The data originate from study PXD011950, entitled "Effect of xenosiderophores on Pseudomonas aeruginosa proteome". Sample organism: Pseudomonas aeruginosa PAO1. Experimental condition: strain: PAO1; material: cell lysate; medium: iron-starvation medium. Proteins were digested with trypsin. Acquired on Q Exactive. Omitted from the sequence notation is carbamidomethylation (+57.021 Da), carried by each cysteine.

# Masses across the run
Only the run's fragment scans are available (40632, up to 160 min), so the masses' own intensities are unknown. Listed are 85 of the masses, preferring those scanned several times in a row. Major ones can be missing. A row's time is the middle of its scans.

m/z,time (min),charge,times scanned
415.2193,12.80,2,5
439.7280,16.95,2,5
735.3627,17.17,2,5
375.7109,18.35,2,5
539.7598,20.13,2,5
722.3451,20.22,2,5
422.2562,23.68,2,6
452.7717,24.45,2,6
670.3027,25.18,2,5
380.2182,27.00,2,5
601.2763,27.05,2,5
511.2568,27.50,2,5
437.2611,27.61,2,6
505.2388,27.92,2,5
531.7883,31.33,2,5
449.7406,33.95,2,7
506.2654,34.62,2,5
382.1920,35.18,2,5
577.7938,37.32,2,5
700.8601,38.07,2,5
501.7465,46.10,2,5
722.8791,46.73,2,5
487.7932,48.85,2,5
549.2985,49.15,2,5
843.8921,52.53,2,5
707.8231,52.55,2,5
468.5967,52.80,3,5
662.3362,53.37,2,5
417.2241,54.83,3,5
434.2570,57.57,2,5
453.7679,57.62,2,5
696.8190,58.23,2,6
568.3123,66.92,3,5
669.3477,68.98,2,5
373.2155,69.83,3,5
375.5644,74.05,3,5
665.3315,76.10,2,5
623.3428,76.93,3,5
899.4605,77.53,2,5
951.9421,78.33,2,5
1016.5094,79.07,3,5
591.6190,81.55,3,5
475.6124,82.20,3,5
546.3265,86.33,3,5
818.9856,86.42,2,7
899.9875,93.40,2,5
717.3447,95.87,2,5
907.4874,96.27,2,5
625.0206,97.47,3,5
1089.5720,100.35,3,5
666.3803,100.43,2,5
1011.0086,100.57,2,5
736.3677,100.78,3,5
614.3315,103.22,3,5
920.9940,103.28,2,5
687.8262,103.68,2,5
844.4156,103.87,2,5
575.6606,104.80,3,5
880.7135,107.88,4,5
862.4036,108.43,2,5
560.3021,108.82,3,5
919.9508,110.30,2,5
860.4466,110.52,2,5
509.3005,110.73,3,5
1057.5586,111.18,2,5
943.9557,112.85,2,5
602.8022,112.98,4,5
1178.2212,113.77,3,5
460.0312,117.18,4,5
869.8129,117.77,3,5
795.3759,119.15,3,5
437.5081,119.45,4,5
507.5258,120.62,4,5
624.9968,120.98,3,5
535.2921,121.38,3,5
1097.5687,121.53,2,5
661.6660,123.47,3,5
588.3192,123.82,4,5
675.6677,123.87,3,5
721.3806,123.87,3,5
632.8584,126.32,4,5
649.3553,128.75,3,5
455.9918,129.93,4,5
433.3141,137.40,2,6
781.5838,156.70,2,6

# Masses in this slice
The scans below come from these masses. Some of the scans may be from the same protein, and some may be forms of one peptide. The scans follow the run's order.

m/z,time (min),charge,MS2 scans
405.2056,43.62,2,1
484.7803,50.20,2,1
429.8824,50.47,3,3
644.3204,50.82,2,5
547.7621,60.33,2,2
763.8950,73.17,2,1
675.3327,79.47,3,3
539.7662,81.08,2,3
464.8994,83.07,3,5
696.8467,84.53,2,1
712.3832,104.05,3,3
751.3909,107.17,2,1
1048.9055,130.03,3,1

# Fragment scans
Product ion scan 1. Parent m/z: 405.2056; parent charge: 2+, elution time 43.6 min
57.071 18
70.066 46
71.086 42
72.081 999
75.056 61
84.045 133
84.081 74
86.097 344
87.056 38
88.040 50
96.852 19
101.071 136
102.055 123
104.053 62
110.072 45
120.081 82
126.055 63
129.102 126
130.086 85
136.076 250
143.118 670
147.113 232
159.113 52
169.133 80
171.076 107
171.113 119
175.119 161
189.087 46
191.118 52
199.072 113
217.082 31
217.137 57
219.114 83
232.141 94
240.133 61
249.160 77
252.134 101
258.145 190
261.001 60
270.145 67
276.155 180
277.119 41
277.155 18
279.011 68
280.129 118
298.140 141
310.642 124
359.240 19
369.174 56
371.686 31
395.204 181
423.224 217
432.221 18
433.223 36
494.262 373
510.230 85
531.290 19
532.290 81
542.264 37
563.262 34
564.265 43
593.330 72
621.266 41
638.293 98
Peptide: ESVAFEK
P(correct): 0.99
Fragment assignments: {"72.081": "imm. V", "84.045": "imm. E-18", "84.081": "imm. K-17", "102.055": "a1", "120.081": "imm. F", "129.102": "y1-18", "130.086": "y1-17", "147.113": "y1", "189.087": "a2", "199.072": "b2-18", "217.082": "b2", "258.145": "y2-18", "276.155": "y2", "298.140": "b3-18", "369.174": "b4-18", "423.224": "y3", "494.262": "y4", "593.330": "y5"}

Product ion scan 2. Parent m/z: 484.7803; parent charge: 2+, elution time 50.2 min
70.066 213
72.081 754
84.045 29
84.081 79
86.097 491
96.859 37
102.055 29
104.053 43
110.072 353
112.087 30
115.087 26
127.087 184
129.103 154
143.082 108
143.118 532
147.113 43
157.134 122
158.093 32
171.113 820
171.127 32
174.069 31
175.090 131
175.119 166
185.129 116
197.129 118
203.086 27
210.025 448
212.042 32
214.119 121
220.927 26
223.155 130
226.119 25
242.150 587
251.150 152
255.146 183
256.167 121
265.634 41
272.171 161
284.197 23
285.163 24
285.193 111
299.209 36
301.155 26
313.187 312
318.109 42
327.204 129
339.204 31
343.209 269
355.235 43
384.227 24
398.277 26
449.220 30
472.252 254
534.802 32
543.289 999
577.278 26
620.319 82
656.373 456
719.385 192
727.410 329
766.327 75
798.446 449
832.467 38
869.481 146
Peptide: VAAAIAEAPR
P(correct): 0.99
Fragment assignments: {"70.066": "imm. P", "72.081": "imm. V", "84.045": "imm. E-18", "86.097": "imm. L/I", "102.055": "imm. E", "112.087": "imm. R-17", "115.087": "int(AA-28)", "143.082": "int(AA)", "143.118": "a2", "157.134": "int(AI-28)", "158.093": "y1-17", "171.113": "b2", "175.119": "y1", "185.129": "int(AI)", "214.119": "int(AAA)", "242.150": "b3", "255.146": "y2-17", "256.167": "int(AAI)", "272.171": "y2", "285.193": "a4", "313.187": "b4", "327.204": "int(AAAI)", "343.209": "y3", "472.252": "y4", "543.289": "y5", "656.373": "y6", "727.410": "y7", "798.446": "y8", "869.481": "y9"}

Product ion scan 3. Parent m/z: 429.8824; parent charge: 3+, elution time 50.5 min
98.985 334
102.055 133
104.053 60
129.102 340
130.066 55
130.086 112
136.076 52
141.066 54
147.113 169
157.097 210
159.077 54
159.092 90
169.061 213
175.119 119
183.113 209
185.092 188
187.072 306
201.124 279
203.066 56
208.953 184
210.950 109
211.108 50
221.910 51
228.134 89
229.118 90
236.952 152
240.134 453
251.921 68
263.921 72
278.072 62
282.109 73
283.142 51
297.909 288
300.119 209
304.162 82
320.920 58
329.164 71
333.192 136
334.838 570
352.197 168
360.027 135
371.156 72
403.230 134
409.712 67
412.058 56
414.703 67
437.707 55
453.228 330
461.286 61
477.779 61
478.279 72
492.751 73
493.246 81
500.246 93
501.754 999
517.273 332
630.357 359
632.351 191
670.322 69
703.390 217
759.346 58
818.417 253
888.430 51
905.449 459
Peptide: EGVPSDAGNKWK
P(correct): 0.99
Fragment assignments: {"102.055": "a1", "129.102": "y1-18", "130.086": "y1-17", "147.113": "y1", "159.077": "a2", "159.092": "imm. W", "169.061": "b2-18", "187.072": "b2", "282.109": "int(PSD-18)", "300.119": "int(PSD)", "333.192": "y2", "334.838": "y9(3+)", "352.197": "y6(2+)", "371.156": "int(PSDA)", "409.712": "y7(2+)", "453.228": "y8(2+)", "461.286": "y3", "492.751": "y9-18(2+)", "493.246": "y9-17(2+)", "501.754": "y9(2+)", "632.351": "y5", "703.390": "y6", "818.417": "y7", "888.430": "y8-17", "905.449": "y8"}

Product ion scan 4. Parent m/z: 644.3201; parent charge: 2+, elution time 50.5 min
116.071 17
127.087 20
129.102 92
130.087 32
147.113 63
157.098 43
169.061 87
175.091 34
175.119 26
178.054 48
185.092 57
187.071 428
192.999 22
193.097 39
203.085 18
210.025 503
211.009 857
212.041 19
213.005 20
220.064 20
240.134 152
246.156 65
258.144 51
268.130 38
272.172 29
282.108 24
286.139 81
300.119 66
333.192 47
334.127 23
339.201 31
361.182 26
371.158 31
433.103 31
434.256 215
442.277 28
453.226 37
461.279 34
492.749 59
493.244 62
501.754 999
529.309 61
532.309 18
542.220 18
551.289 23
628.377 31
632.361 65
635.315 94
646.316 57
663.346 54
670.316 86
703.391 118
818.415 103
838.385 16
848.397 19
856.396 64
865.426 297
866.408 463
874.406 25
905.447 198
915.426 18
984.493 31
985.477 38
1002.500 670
Same neutral mass as scan 3, at another charge and at about the same time. Recurring here: scan 3's b2, y1, y2, y6, y7, y8, y8(2+) and y9(2+).
Peptide: EGVPSDAGNKWK
P(correct): 0.99
Fragment assignments: {"129.102": "y1-18", "130.087": "y1-17", "147.113": "y1", "157.098": "int(GV)", "169.061": "b2-18", "185.092": "int(PS)", "187.071": "b2", "258.144": "a3", "268.130": "b3-18", "282.108": "int(PSD-18)", "286.139": "b3", "300.119": "int(PSD)", "333.192": "y2", "371.158": "int(PSDA)", "453.226": "y8(2+)", "492.749": "y9-18(2+)", "493.244": "y9-17(2+)", "501.754": "y9(2+)", "542.220": "int(PSDAGN)", "551.289": "y10(2+)", "635.315": "precursor-18(2+)", "703.391": "y6", "818.415": "y7", "905.447": "y8", "984.493": "y9-18", "985.477": "y9-17", "1002.500": "y9"}

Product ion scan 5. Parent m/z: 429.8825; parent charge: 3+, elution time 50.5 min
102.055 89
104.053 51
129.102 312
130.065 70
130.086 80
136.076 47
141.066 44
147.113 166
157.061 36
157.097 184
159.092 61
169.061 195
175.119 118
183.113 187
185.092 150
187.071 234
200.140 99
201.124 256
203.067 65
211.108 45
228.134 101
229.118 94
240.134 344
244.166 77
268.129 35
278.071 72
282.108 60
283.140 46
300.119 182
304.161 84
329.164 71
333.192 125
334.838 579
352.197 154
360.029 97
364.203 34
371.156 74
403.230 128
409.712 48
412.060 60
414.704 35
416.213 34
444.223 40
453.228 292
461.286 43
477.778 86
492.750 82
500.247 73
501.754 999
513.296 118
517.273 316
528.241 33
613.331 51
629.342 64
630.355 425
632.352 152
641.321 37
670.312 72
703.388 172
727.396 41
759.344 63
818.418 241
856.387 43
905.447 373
The same neutral mass as scan 4, in a different charge state and at about the same time. Shared peaks include scan 4's b2, y1, y2, y6, y7, y8, y8(2+) and y9(2+).
Peptide: EGVPSDAGNKWK
P(correct): 0.99
Fragment assignments: {"102.055": "a1", "129.102": "y1-18", "130.086": "y1-17", "147.113": "y1", "157.097": "int(GV)", "159.092": "imm. W", "169.061": "b2-18", "185.092": "int(PS)", "187.071": "b2", "203.067": "int(SD)", "268.129": "b3-18", "282.108": "int(PSD-18)", "300.119": "int(PSD)", "333.192": "y2", "334.838": "y9(3+)", "352.197": "y6(2+)", "371.156": "int(PSDA)", "409.712": "y7(2+)", "444.223": "y8-18(2+)", "453.228": "y8(2+)", "461.286": "y3", "492.750": "y9-18(2+)", "501.754": "y9(2+)", "632.352": "y5", "703.388": "y6", "818.418": "y7", "905.447": "y8"}

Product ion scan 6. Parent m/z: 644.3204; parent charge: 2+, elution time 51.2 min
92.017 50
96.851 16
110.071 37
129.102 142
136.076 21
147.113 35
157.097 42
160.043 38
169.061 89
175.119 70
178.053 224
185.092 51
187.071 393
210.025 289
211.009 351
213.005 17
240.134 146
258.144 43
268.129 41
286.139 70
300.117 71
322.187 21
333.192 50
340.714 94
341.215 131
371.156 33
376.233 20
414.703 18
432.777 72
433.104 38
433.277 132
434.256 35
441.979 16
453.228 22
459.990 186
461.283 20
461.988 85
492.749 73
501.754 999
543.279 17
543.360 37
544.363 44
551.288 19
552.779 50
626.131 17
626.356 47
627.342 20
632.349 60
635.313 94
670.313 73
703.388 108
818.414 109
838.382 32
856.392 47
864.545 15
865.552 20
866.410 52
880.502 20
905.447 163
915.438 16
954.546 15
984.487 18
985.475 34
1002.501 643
The same neutral mass as scan 5, in a different charge state. Recurring here: that scan's y2, y3, y5, y6, y7, y8, y8(2+) and y9(2+).
Peptide: EGVPSDAGNKWK
P(correct): 0.99
Fragment assignments: {"129.102": "y1-18", "147.113": "y1", "157.097": "int(GV)", "169.061": "b2-18", "185.092": "int(PS)", "187.071": "b2", "258.144": "a3", "268.129": "b3-18", "286.139": "b3", "300.117": "int(PSD)", "333.192": "y2", "371.156": "int(PSDA)", "453.228": "y8(2+)", "461.283": "y3", "492.749": "y9-18(2+)", "501.754": "y9(2+)", "551.288": "y10(2+)", "632.349": "y5", "635.313": "precursor-18(2+)", "703.388": "y6", "818.414": "y7", "905.447": "y8", "984.487": "y9-18", "985.475": "y9-17", "1002.501": "y9"}

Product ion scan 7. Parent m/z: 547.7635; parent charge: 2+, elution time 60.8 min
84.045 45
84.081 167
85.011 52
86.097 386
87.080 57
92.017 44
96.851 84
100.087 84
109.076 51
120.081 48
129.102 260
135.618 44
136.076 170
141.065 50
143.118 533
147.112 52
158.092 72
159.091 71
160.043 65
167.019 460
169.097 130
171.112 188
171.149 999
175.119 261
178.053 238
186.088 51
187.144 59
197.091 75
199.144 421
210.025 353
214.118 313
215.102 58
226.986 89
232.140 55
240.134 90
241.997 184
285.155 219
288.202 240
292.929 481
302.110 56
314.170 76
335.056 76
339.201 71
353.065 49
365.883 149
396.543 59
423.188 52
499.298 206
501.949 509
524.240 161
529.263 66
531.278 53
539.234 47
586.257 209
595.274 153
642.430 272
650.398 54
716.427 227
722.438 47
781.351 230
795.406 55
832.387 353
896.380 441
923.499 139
Peptide: VVDWATM[Oxidation]EK
P(correct): 0.99
Fragment assignments: {"84.045": "imm. E-18", "84.081": "imm. K-17", "129.102": "y1-18", "147.112": "y1", "159.091": "imm. W", "171.149": "a2", "199.144": "b2", "314.170": "b3", "423.188": "y3", "524.240": "y4", "531.278": "y5-64", "595.274": "y5", "781.351": "y6", "896.380": "y7"}

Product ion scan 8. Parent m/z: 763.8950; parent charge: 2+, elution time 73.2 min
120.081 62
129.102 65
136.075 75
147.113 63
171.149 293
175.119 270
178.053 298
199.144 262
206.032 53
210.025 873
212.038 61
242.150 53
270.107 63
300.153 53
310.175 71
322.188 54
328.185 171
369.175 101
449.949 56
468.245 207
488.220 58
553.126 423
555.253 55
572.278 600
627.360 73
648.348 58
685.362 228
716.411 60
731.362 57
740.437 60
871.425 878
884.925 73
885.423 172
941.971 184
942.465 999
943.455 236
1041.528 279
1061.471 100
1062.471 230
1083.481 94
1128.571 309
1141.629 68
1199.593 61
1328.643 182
Peptide: VVEASVAGELPGNER
P(correct): 0.99
Fragment assignments: {"171.149": "a2", "175.119": "y1", "199.144": "b2", "300.153": "int(VEA)", "310.175": "b3-18", "328.185": "b3", "468.245": "b5-18", "555.253": "y5-17", "572.278": "y5", "685.362": "y6", "871.425": "y8", "942.465": "y9", "1041.528": "y10", "1128.571": "y11", "1199.593": "y12", "1328.643": "y13"}

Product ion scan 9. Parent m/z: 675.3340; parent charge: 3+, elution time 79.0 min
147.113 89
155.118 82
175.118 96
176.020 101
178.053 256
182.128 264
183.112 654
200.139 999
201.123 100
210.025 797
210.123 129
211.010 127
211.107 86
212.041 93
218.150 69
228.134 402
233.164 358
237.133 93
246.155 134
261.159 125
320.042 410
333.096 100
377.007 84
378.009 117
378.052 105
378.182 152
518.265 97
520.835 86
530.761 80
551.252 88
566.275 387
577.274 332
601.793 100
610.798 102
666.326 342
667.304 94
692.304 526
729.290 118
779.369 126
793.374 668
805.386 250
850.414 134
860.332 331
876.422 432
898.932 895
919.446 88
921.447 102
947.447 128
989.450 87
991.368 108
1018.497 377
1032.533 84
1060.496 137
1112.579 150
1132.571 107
Peptide: QVPASSHADIAAALDAQCAK
P(correct): 0.99
Fragment assignments: {"147.113": "y1", "200.139": "a2", "201.123": "y2-17", "210.123": "b2-18", "211.107": "b2-17", "218.150": "y2", "228.134": "b2", "378.182": "y3", "530.761": "b11-17(2+)", "566.275": "b12-17(2+)", "577.274": "y5", "601.793": "b13-17(2+)", "692.304": "y6", "805.386": "y7", "850.414": "y17(2+)", "876.422": "y8", "898.932": "y18(2+)", "1018.497": "y10", "1060.496": "b11-17"}

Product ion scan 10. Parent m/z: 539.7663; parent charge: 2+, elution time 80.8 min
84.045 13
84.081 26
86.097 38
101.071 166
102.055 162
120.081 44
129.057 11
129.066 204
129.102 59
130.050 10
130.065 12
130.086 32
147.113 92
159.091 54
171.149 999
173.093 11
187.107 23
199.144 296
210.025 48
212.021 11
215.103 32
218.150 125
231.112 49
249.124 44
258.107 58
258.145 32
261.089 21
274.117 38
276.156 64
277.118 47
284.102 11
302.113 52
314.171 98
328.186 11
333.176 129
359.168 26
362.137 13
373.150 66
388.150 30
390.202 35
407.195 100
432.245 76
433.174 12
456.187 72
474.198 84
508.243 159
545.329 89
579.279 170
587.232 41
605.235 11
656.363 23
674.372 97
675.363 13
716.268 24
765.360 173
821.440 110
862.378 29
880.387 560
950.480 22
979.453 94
Compared with scan 7, this peptide measures about 15.99 Da lighter. Recurring here: scan 7's b2, b3 and y1. Shifted by that mass: that scan's y3 to 407.195, y4 to 508.243, y5 to 579.279, y6 to 765.360, y7 to 880.387.
Peptide: VVDWATMEK
P(correct): 0.99
Fragment assignments: {"84.045": "imm. E-18", "84.081": "imm. K-17", "102.055": "imm. E", "129.102": "y1-18", "130.086": "y1-17", "147.113": "y1", "159.091": "imm. W", "171.149": "a2", "173.093": "int(AT)", "187.107": "int(VD-28)", "199.144": "b2", "215.103": "int(VD)", "258.145": "y2-18", "261.089": "int(ME)", "274.117": "int(DW-28)", "276.156": "y2", "302.113": "int(DW)", "314.171": "b3", "359.168": "int(WAT)", "362.137": "int(TME)", "373.150": "int(DWA)", "407.195": "y3", "433.174": "int(ATME)", "474.198": "int(DWAT)", "508.243": "y4", "579.279": "y5", "765.360": "y6", "862.378": "y7-18", "880.387": "y7", "979.453": "y8"}
Another precursor seems to contribute: GAEFELVDAK/2 at m/z 539.77, with b2 129.066, y2 218.150, b3 258.107, y3 333.176, y4 432.245, y5 545.329, y6 674.372, y7 821.440, y8 950.480

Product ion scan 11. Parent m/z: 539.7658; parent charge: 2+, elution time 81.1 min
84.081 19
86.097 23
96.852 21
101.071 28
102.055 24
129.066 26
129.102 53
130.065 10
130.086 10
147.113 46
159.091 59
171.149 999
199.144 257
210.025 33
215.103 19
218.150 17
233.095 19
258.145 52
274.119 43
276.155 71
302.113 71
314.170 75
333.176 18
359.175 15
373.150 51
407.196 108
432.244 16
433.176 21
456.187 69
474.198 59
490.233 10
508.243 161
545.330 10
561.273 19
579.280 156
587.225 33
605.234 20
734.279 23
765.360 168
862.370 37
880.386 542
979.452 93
Same precursor as scan 10 and at about the same time. Recurring here: scan 10's y1, y2, y3, y4, y5, y6, y7 and y8.
Peptide: VVDWATMEK
P(correct): 0.99
Fragment assignments: {"84.081": "imm. K-17", "102.055": "imm. E", "129.102": "y1-18", "130.086": "y1-17", "147.113": "y1", "159.091": "imm. W", "171.149": "a2", "199.144": "b2", "215.103": "int(VD)", "233.095": "int(TM)", "258.145": "y2-18", "274.119": "int(DW-28)", "276.155": "y2", "302.113": "int(DW)", "314.170": "b3", "373.150": "int(DWA)", "407.196": "y3", "433.176": "int(ATME)", "474.198": "int(DWAT)", "490.233": "y8(2+)", "508.243": "y4", "561.273": "y5-18", "579.280": "y5", "765.360": "y6", "862.370": "y7-18", "880.386": "y7", "979.452": "y8"}

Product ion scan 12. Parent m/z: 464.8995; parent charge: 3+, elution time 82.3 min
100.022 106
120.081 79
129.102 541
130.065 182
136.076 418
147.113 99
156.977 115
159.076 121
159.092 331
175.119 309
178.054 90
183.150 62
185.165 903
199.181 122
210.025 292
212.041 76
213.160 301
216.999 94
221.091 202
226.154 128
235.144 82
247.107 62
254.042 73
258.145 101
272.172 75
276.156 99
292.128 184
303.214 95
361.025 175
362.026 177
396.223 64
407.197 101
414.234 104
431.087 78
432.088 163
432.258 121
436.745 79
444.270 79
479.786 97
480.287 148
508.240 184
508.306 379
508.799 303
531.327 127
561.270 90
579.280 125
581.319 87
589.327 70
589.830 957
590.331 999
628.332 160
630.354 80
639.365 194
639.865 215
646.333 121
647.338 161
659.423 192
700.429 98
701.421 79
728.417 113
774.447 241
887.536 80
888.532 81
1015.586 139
Against scan 10, the neutral mass is about 314.16 Da heavier. Recurring here: scan 10's y1, y2, y3, y4 and y5. Shifted by that mass: that scan's b3 to 628.332 (b6 here).
Peptide: GEKVVDWATMEK
P(correct): 0.90
Fragment assignments: {"129.102": "y1-18", "147.113": "y1", "159.076": "a2", "159.092": "imm. W", "258.145": "y2-18", "276.156": "y2", "396.223": "b4-18", "407.197": "y3", "414.234": "b4", "508.240": "y4", "561.270": "y5-18", "579.280": "y5", "628.332": "b6"}
Another precursor seems to contribute: IVYGALDKVKER/3 at m/z 464.27, with y1 175.119, b2 213.160, y3 432.258, y4 531.327, y5 659.423, y6 774.447, y7 887.536, y9 1015.586

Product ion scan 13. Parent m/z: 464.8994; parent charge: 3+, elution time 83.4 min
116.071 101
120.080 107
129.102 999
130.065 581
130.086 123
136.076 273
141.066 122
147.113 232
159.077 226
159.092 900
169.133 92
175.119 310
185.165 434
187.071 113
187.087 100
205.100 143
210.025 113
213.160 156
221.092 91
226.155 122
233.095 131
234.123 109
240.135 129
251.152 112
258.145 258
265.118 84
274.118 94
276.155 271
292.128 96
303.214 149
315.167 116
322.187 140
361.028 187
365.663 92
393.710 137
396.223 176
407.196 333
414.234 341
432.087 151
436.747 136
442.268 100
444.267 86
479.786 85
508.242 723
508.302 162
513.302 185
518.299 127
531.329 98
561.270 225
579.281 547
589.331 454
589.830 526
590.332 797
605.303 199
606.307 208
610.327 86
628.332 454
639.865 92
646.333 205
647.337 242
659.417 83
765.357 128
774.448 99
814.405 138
Same precursor as scan 12. Shared peaks include scan 12's b4, b6, y1, y2, y3, y4 and y5.
Peptide: GEKVVDWATMEK
P(correct): 0.99
Fragment assignments: {"129.102": "y1-18", "130.086": "y1-17", "147.113": "y1", "159.077": "a2", "159.092": "imm. W", "187.071": "b2", "258.145": "y2-18", "276.155": "y2", "315.167": "b3", "396.223": "b4-18", "407.196": "y3", "414.234": "b4", "442.268": "int(KVVD)", "508.242": "y4", "513.302": "b5", "561.270": "y5-18", "579.281": "y5", "628.332": "b6", "765.357": "y6", "814.405": "b7"}

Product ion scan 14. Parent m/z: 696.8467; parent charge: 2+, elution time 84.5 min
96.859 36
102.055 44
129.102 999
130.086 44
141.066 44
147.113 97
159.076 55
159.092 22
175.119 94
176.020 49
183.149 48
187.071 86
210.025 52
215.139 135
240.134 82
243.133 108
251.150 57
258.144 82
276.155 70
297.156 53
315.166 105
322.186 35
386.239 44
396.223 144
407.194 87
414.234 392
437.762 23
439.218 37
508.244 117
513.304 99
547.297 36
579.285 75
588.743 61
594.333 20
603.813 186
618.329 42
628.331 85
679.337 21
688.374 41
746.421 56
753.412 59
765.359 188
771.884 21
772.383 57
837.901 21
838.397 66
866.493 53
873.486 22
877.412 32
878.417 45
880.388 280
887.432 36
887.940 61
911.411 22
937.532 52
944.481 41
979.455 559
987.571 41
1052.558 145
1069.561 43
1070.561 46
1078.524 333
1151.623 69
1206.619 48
The same neutral mass as scan 12, at another charge, but 2 min later. The peaks in common include that scan's b4, b6, y1, y2, y3, y4 and y5.
Peptide: GEKVVDWATMEK
P(correct): 0.99
Fragment assignments: {"102.055": "imm. E", "129.102": "y1-18", "130.086": "y1-17", "147.113": "y1", "159.076": "a2", "159.092": "imm. W", "187.071": "b2", "258.144": "y2-18", "276.155": "y2", "297.156": "b3-18", "315.166": "b3", "386.239": "a4", "396.223": "b4-18", "407.194": "y3", "414.234": "b4", "508.244": "y4", "513.304": "b5", "579.285": "y5", "603.813": "y10(2+)", "628.331": "b6", "765.359": "y6", "880.388": "y7", "979.455": "y8", "1078.524": "y9", "1206.619": "y10"}

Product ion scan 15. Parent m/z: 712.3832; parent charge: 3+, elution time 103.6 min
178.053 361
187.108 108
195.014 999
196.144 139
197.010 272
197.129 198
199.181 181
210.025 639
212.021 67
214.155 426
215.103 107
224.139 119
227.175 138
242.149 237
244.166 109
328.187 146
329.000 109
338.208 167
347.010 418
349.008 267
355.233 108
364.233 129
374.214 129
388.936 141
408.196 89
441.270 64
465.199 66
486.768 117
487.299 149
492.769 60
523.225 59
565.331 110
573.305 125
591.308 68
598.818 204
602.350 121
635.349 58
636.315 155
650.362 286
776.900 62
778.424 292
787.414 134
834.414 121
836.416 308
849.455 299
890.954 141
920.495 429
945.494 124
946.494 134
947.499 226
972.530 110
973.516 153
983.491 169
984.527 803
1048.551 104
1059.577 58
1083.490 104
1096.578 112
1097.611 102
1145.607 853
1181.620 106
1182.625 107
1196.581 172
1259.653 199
Peptide: QLLLDVGHNPQAAQYLAQR
P(correct): 0.99
Fragment assignments: {"214.155": "a2", "224.139": "b2-18", "242.149": "b2", "328.187": "int(LDV)", "338.208": "b3-17", "355.233": "b3", "374.214": "y3", "408.196": "int(VGHN)", "441.270": "int(LLDV)", "486.768": "b9-18(2+)", "487.299": "y4", "565.331": "b5-18", "573.305": "y10(2+)", "650.362": "y5", "776.900": "y14(2+)", "778.424": "y6", "834.414": "y15(2+)", "849.455": "y7", "890.954": "y16(2+)", "920.495": "y8", "947.499": "y17(2+)", "972.530": "b9-18", "973.516": "b9-17", "1048.551": "y9", "1145.607": "y10", "1259.653": "y11"}

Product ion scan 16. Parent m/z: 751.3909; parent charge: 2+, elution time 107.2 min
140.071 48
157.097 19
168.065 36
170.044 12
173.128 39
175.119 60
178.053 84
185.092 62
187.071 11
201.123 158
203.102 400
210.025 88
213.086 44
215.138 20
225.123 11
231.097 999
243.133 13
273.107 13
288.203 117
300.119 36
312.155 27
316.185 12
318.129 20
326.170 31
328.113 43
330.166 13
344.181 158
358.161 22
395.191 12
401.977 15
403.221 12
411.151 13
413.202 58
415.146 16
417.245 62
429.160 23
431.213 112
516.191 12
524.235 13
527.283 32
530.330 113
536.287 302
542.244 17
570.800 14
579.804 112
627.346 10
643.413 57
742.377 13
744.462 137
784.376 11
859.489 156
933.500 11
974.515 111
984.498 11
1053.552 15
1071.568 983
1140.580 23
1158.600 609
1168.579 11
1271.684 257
Peptide: TEISPDDTILELR
P(correct): 0.99
Fragment assignments: {"157.097": "int(SP-28)", "173.128": "int(IS-28)", "175.119": "y1", "185.092": "int(SP)", "201.123": "int(IS)", "203.102": "a2", "213.086": "b2-18", "215.138": "int(TI)", "225.123": "int(EI-18)", "231.097": "b2", "243.133": "int(EI)", "288.203": "y2", "300.119": "int(SPD)", "312.155": "int(EIS-18)", "316.185": "a3", "326.170": "b3-18", "328.113": "int(PDD)", "330.166": "int(EIS)", "344.181": "b3", "403.221": "a4", "413.202": "b4-18", "415.146": "int(SPDD)", "417.245": "y3", "429.160": "int(PDDT)", "431.213": "b4", "527.283": "y9-18(2+)", "530.330": "y4", "536.287": "y9(2+)", "542.244": "int(PDDTI)", "570.800": "y10-18(2+)", "579.804": "y10(2+)", "627.346": "y11-18(2+)", "643.413": "y5", "744.462": "y6", "859.489": "y7", "974.515": "y8", "1053.552": "y9-18", "1071.568": "y9", "1140.580": "y10-18", "1158.600": "y10", "1271.684": "y11"}

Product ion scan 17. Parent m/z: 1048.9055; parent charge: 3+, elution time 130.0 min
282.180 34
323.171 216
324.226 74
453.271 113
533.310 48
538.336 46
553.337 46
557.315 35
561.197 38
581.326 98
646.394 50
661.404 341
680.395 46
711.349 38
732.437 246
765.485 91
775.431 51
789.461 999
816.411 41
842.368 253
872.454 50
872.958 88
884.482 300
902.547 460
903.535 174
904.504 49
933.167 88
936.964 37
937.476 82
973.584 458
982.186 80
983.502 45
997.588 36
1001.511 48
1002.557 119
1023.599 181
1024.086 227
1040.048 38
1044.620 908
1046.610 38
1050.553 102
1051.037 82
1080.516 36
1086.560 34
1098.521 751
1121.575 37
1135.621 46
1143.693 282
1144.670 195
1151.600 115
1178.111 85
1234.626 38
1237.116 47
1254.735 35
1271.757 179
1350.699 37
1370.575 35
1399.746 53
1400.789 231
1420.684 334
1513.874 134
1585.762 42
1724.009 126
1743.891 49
Peptide: AGKPALCGDLDPPQPLLEQVAALGAPLYLR isolated at M+1
P(correct): 0.85
Next best: anything else [0.15]
Fragment assignments: {"282.180": "int(PAL)", "323.171": "int(PPQ)", "324.226": "int(PLL)", "453.271": "int(PLLE)", "533.310": "int(PPQPL)", "538.336": "b6", "581.326": "int(PLLEQ)", "646.394": "int(PPQPLL)", "661.404": "y5", "680.395": "int(PLLEQV)", "732.437": "y6", "789.461": "y7", "872.454": "b17(2+)", "872.958": "b17(2+) 13C", "902.547": "y8", "936.964": "b18(2+)", "973.584": "y9", "983.502": "b10", "1023.599": "y19(2+)", "1044.620": "y10", "1050.553": "b20(2+)", "1080.516": "b11-18", "1098.521": "b11", "1121.575": "b22(2+)", "1143.693": "y11", "1178.111": "b23(2+)", "1254.735": "y12-17", "1271.757": "y12", "1400.789": "y13", "1420.684": "b14", "1513.874": "y14", "1724.009": "y16", "1743.891": "b17"}

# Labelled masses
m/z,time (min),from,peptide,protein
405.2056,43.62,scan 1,ESVAFEK,folC
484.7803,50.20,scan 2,VAAAIAEAPR,fgtA
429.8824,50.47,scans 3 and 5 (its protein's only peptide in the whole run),EGVPSDAGNKWK,pvdN (rests on one peptide)
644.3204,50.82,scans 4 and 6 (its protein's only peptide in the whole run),EGVPSDAGNKWK,pvdN (rests on one peptide)
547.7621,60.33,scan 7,VVDWATM[Oxidation]EK,pvdF
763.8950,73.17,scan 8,VVEASVAGELPGNER,fgtA
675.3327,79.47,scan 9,QVPASSHADIAAALDAQCAK,folC
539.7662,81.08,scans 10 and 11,VVDWATMEK,pvdF
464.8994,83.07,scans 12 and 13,GEKVVDWATMEK,pvdF
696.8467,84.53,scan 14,GEKVVDWATMEK,pvdF
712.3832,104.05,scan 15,QLLLDVGHNPQAAQYLAQR,folC
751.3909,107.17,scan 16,TEISPDDTILELR,pvdF
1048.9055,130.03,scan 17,AGKPALCGDLDPPQPLLEQVAALGAPLYLR isolated at M+1,folC

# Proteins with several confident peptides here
- Scans 1, 9, 15 and 17: 4 peptides of Dihydrofolate synthase/folylpolyglutamate synthase (folC, Q9HZA8). These scans cover residues 175-181, 187-216, 301-319 and 379-398 of its 429 residues.
- Scans 2 and 8: 2 peptides of Flagellar glycosyl transferase, FgtA (fgtA, Q9I4N8). These scans cover residues 55-69 and 491-500 of its 1694 residues.
- Scans 7, 10, 11, 12, 13, 14 and 16: 3 peptides of phosphoribosylglycinamide formyltransferase 1 (pvdF, Q9I184). These scans cover residues 197-208 and 240-252 of its 275 residues.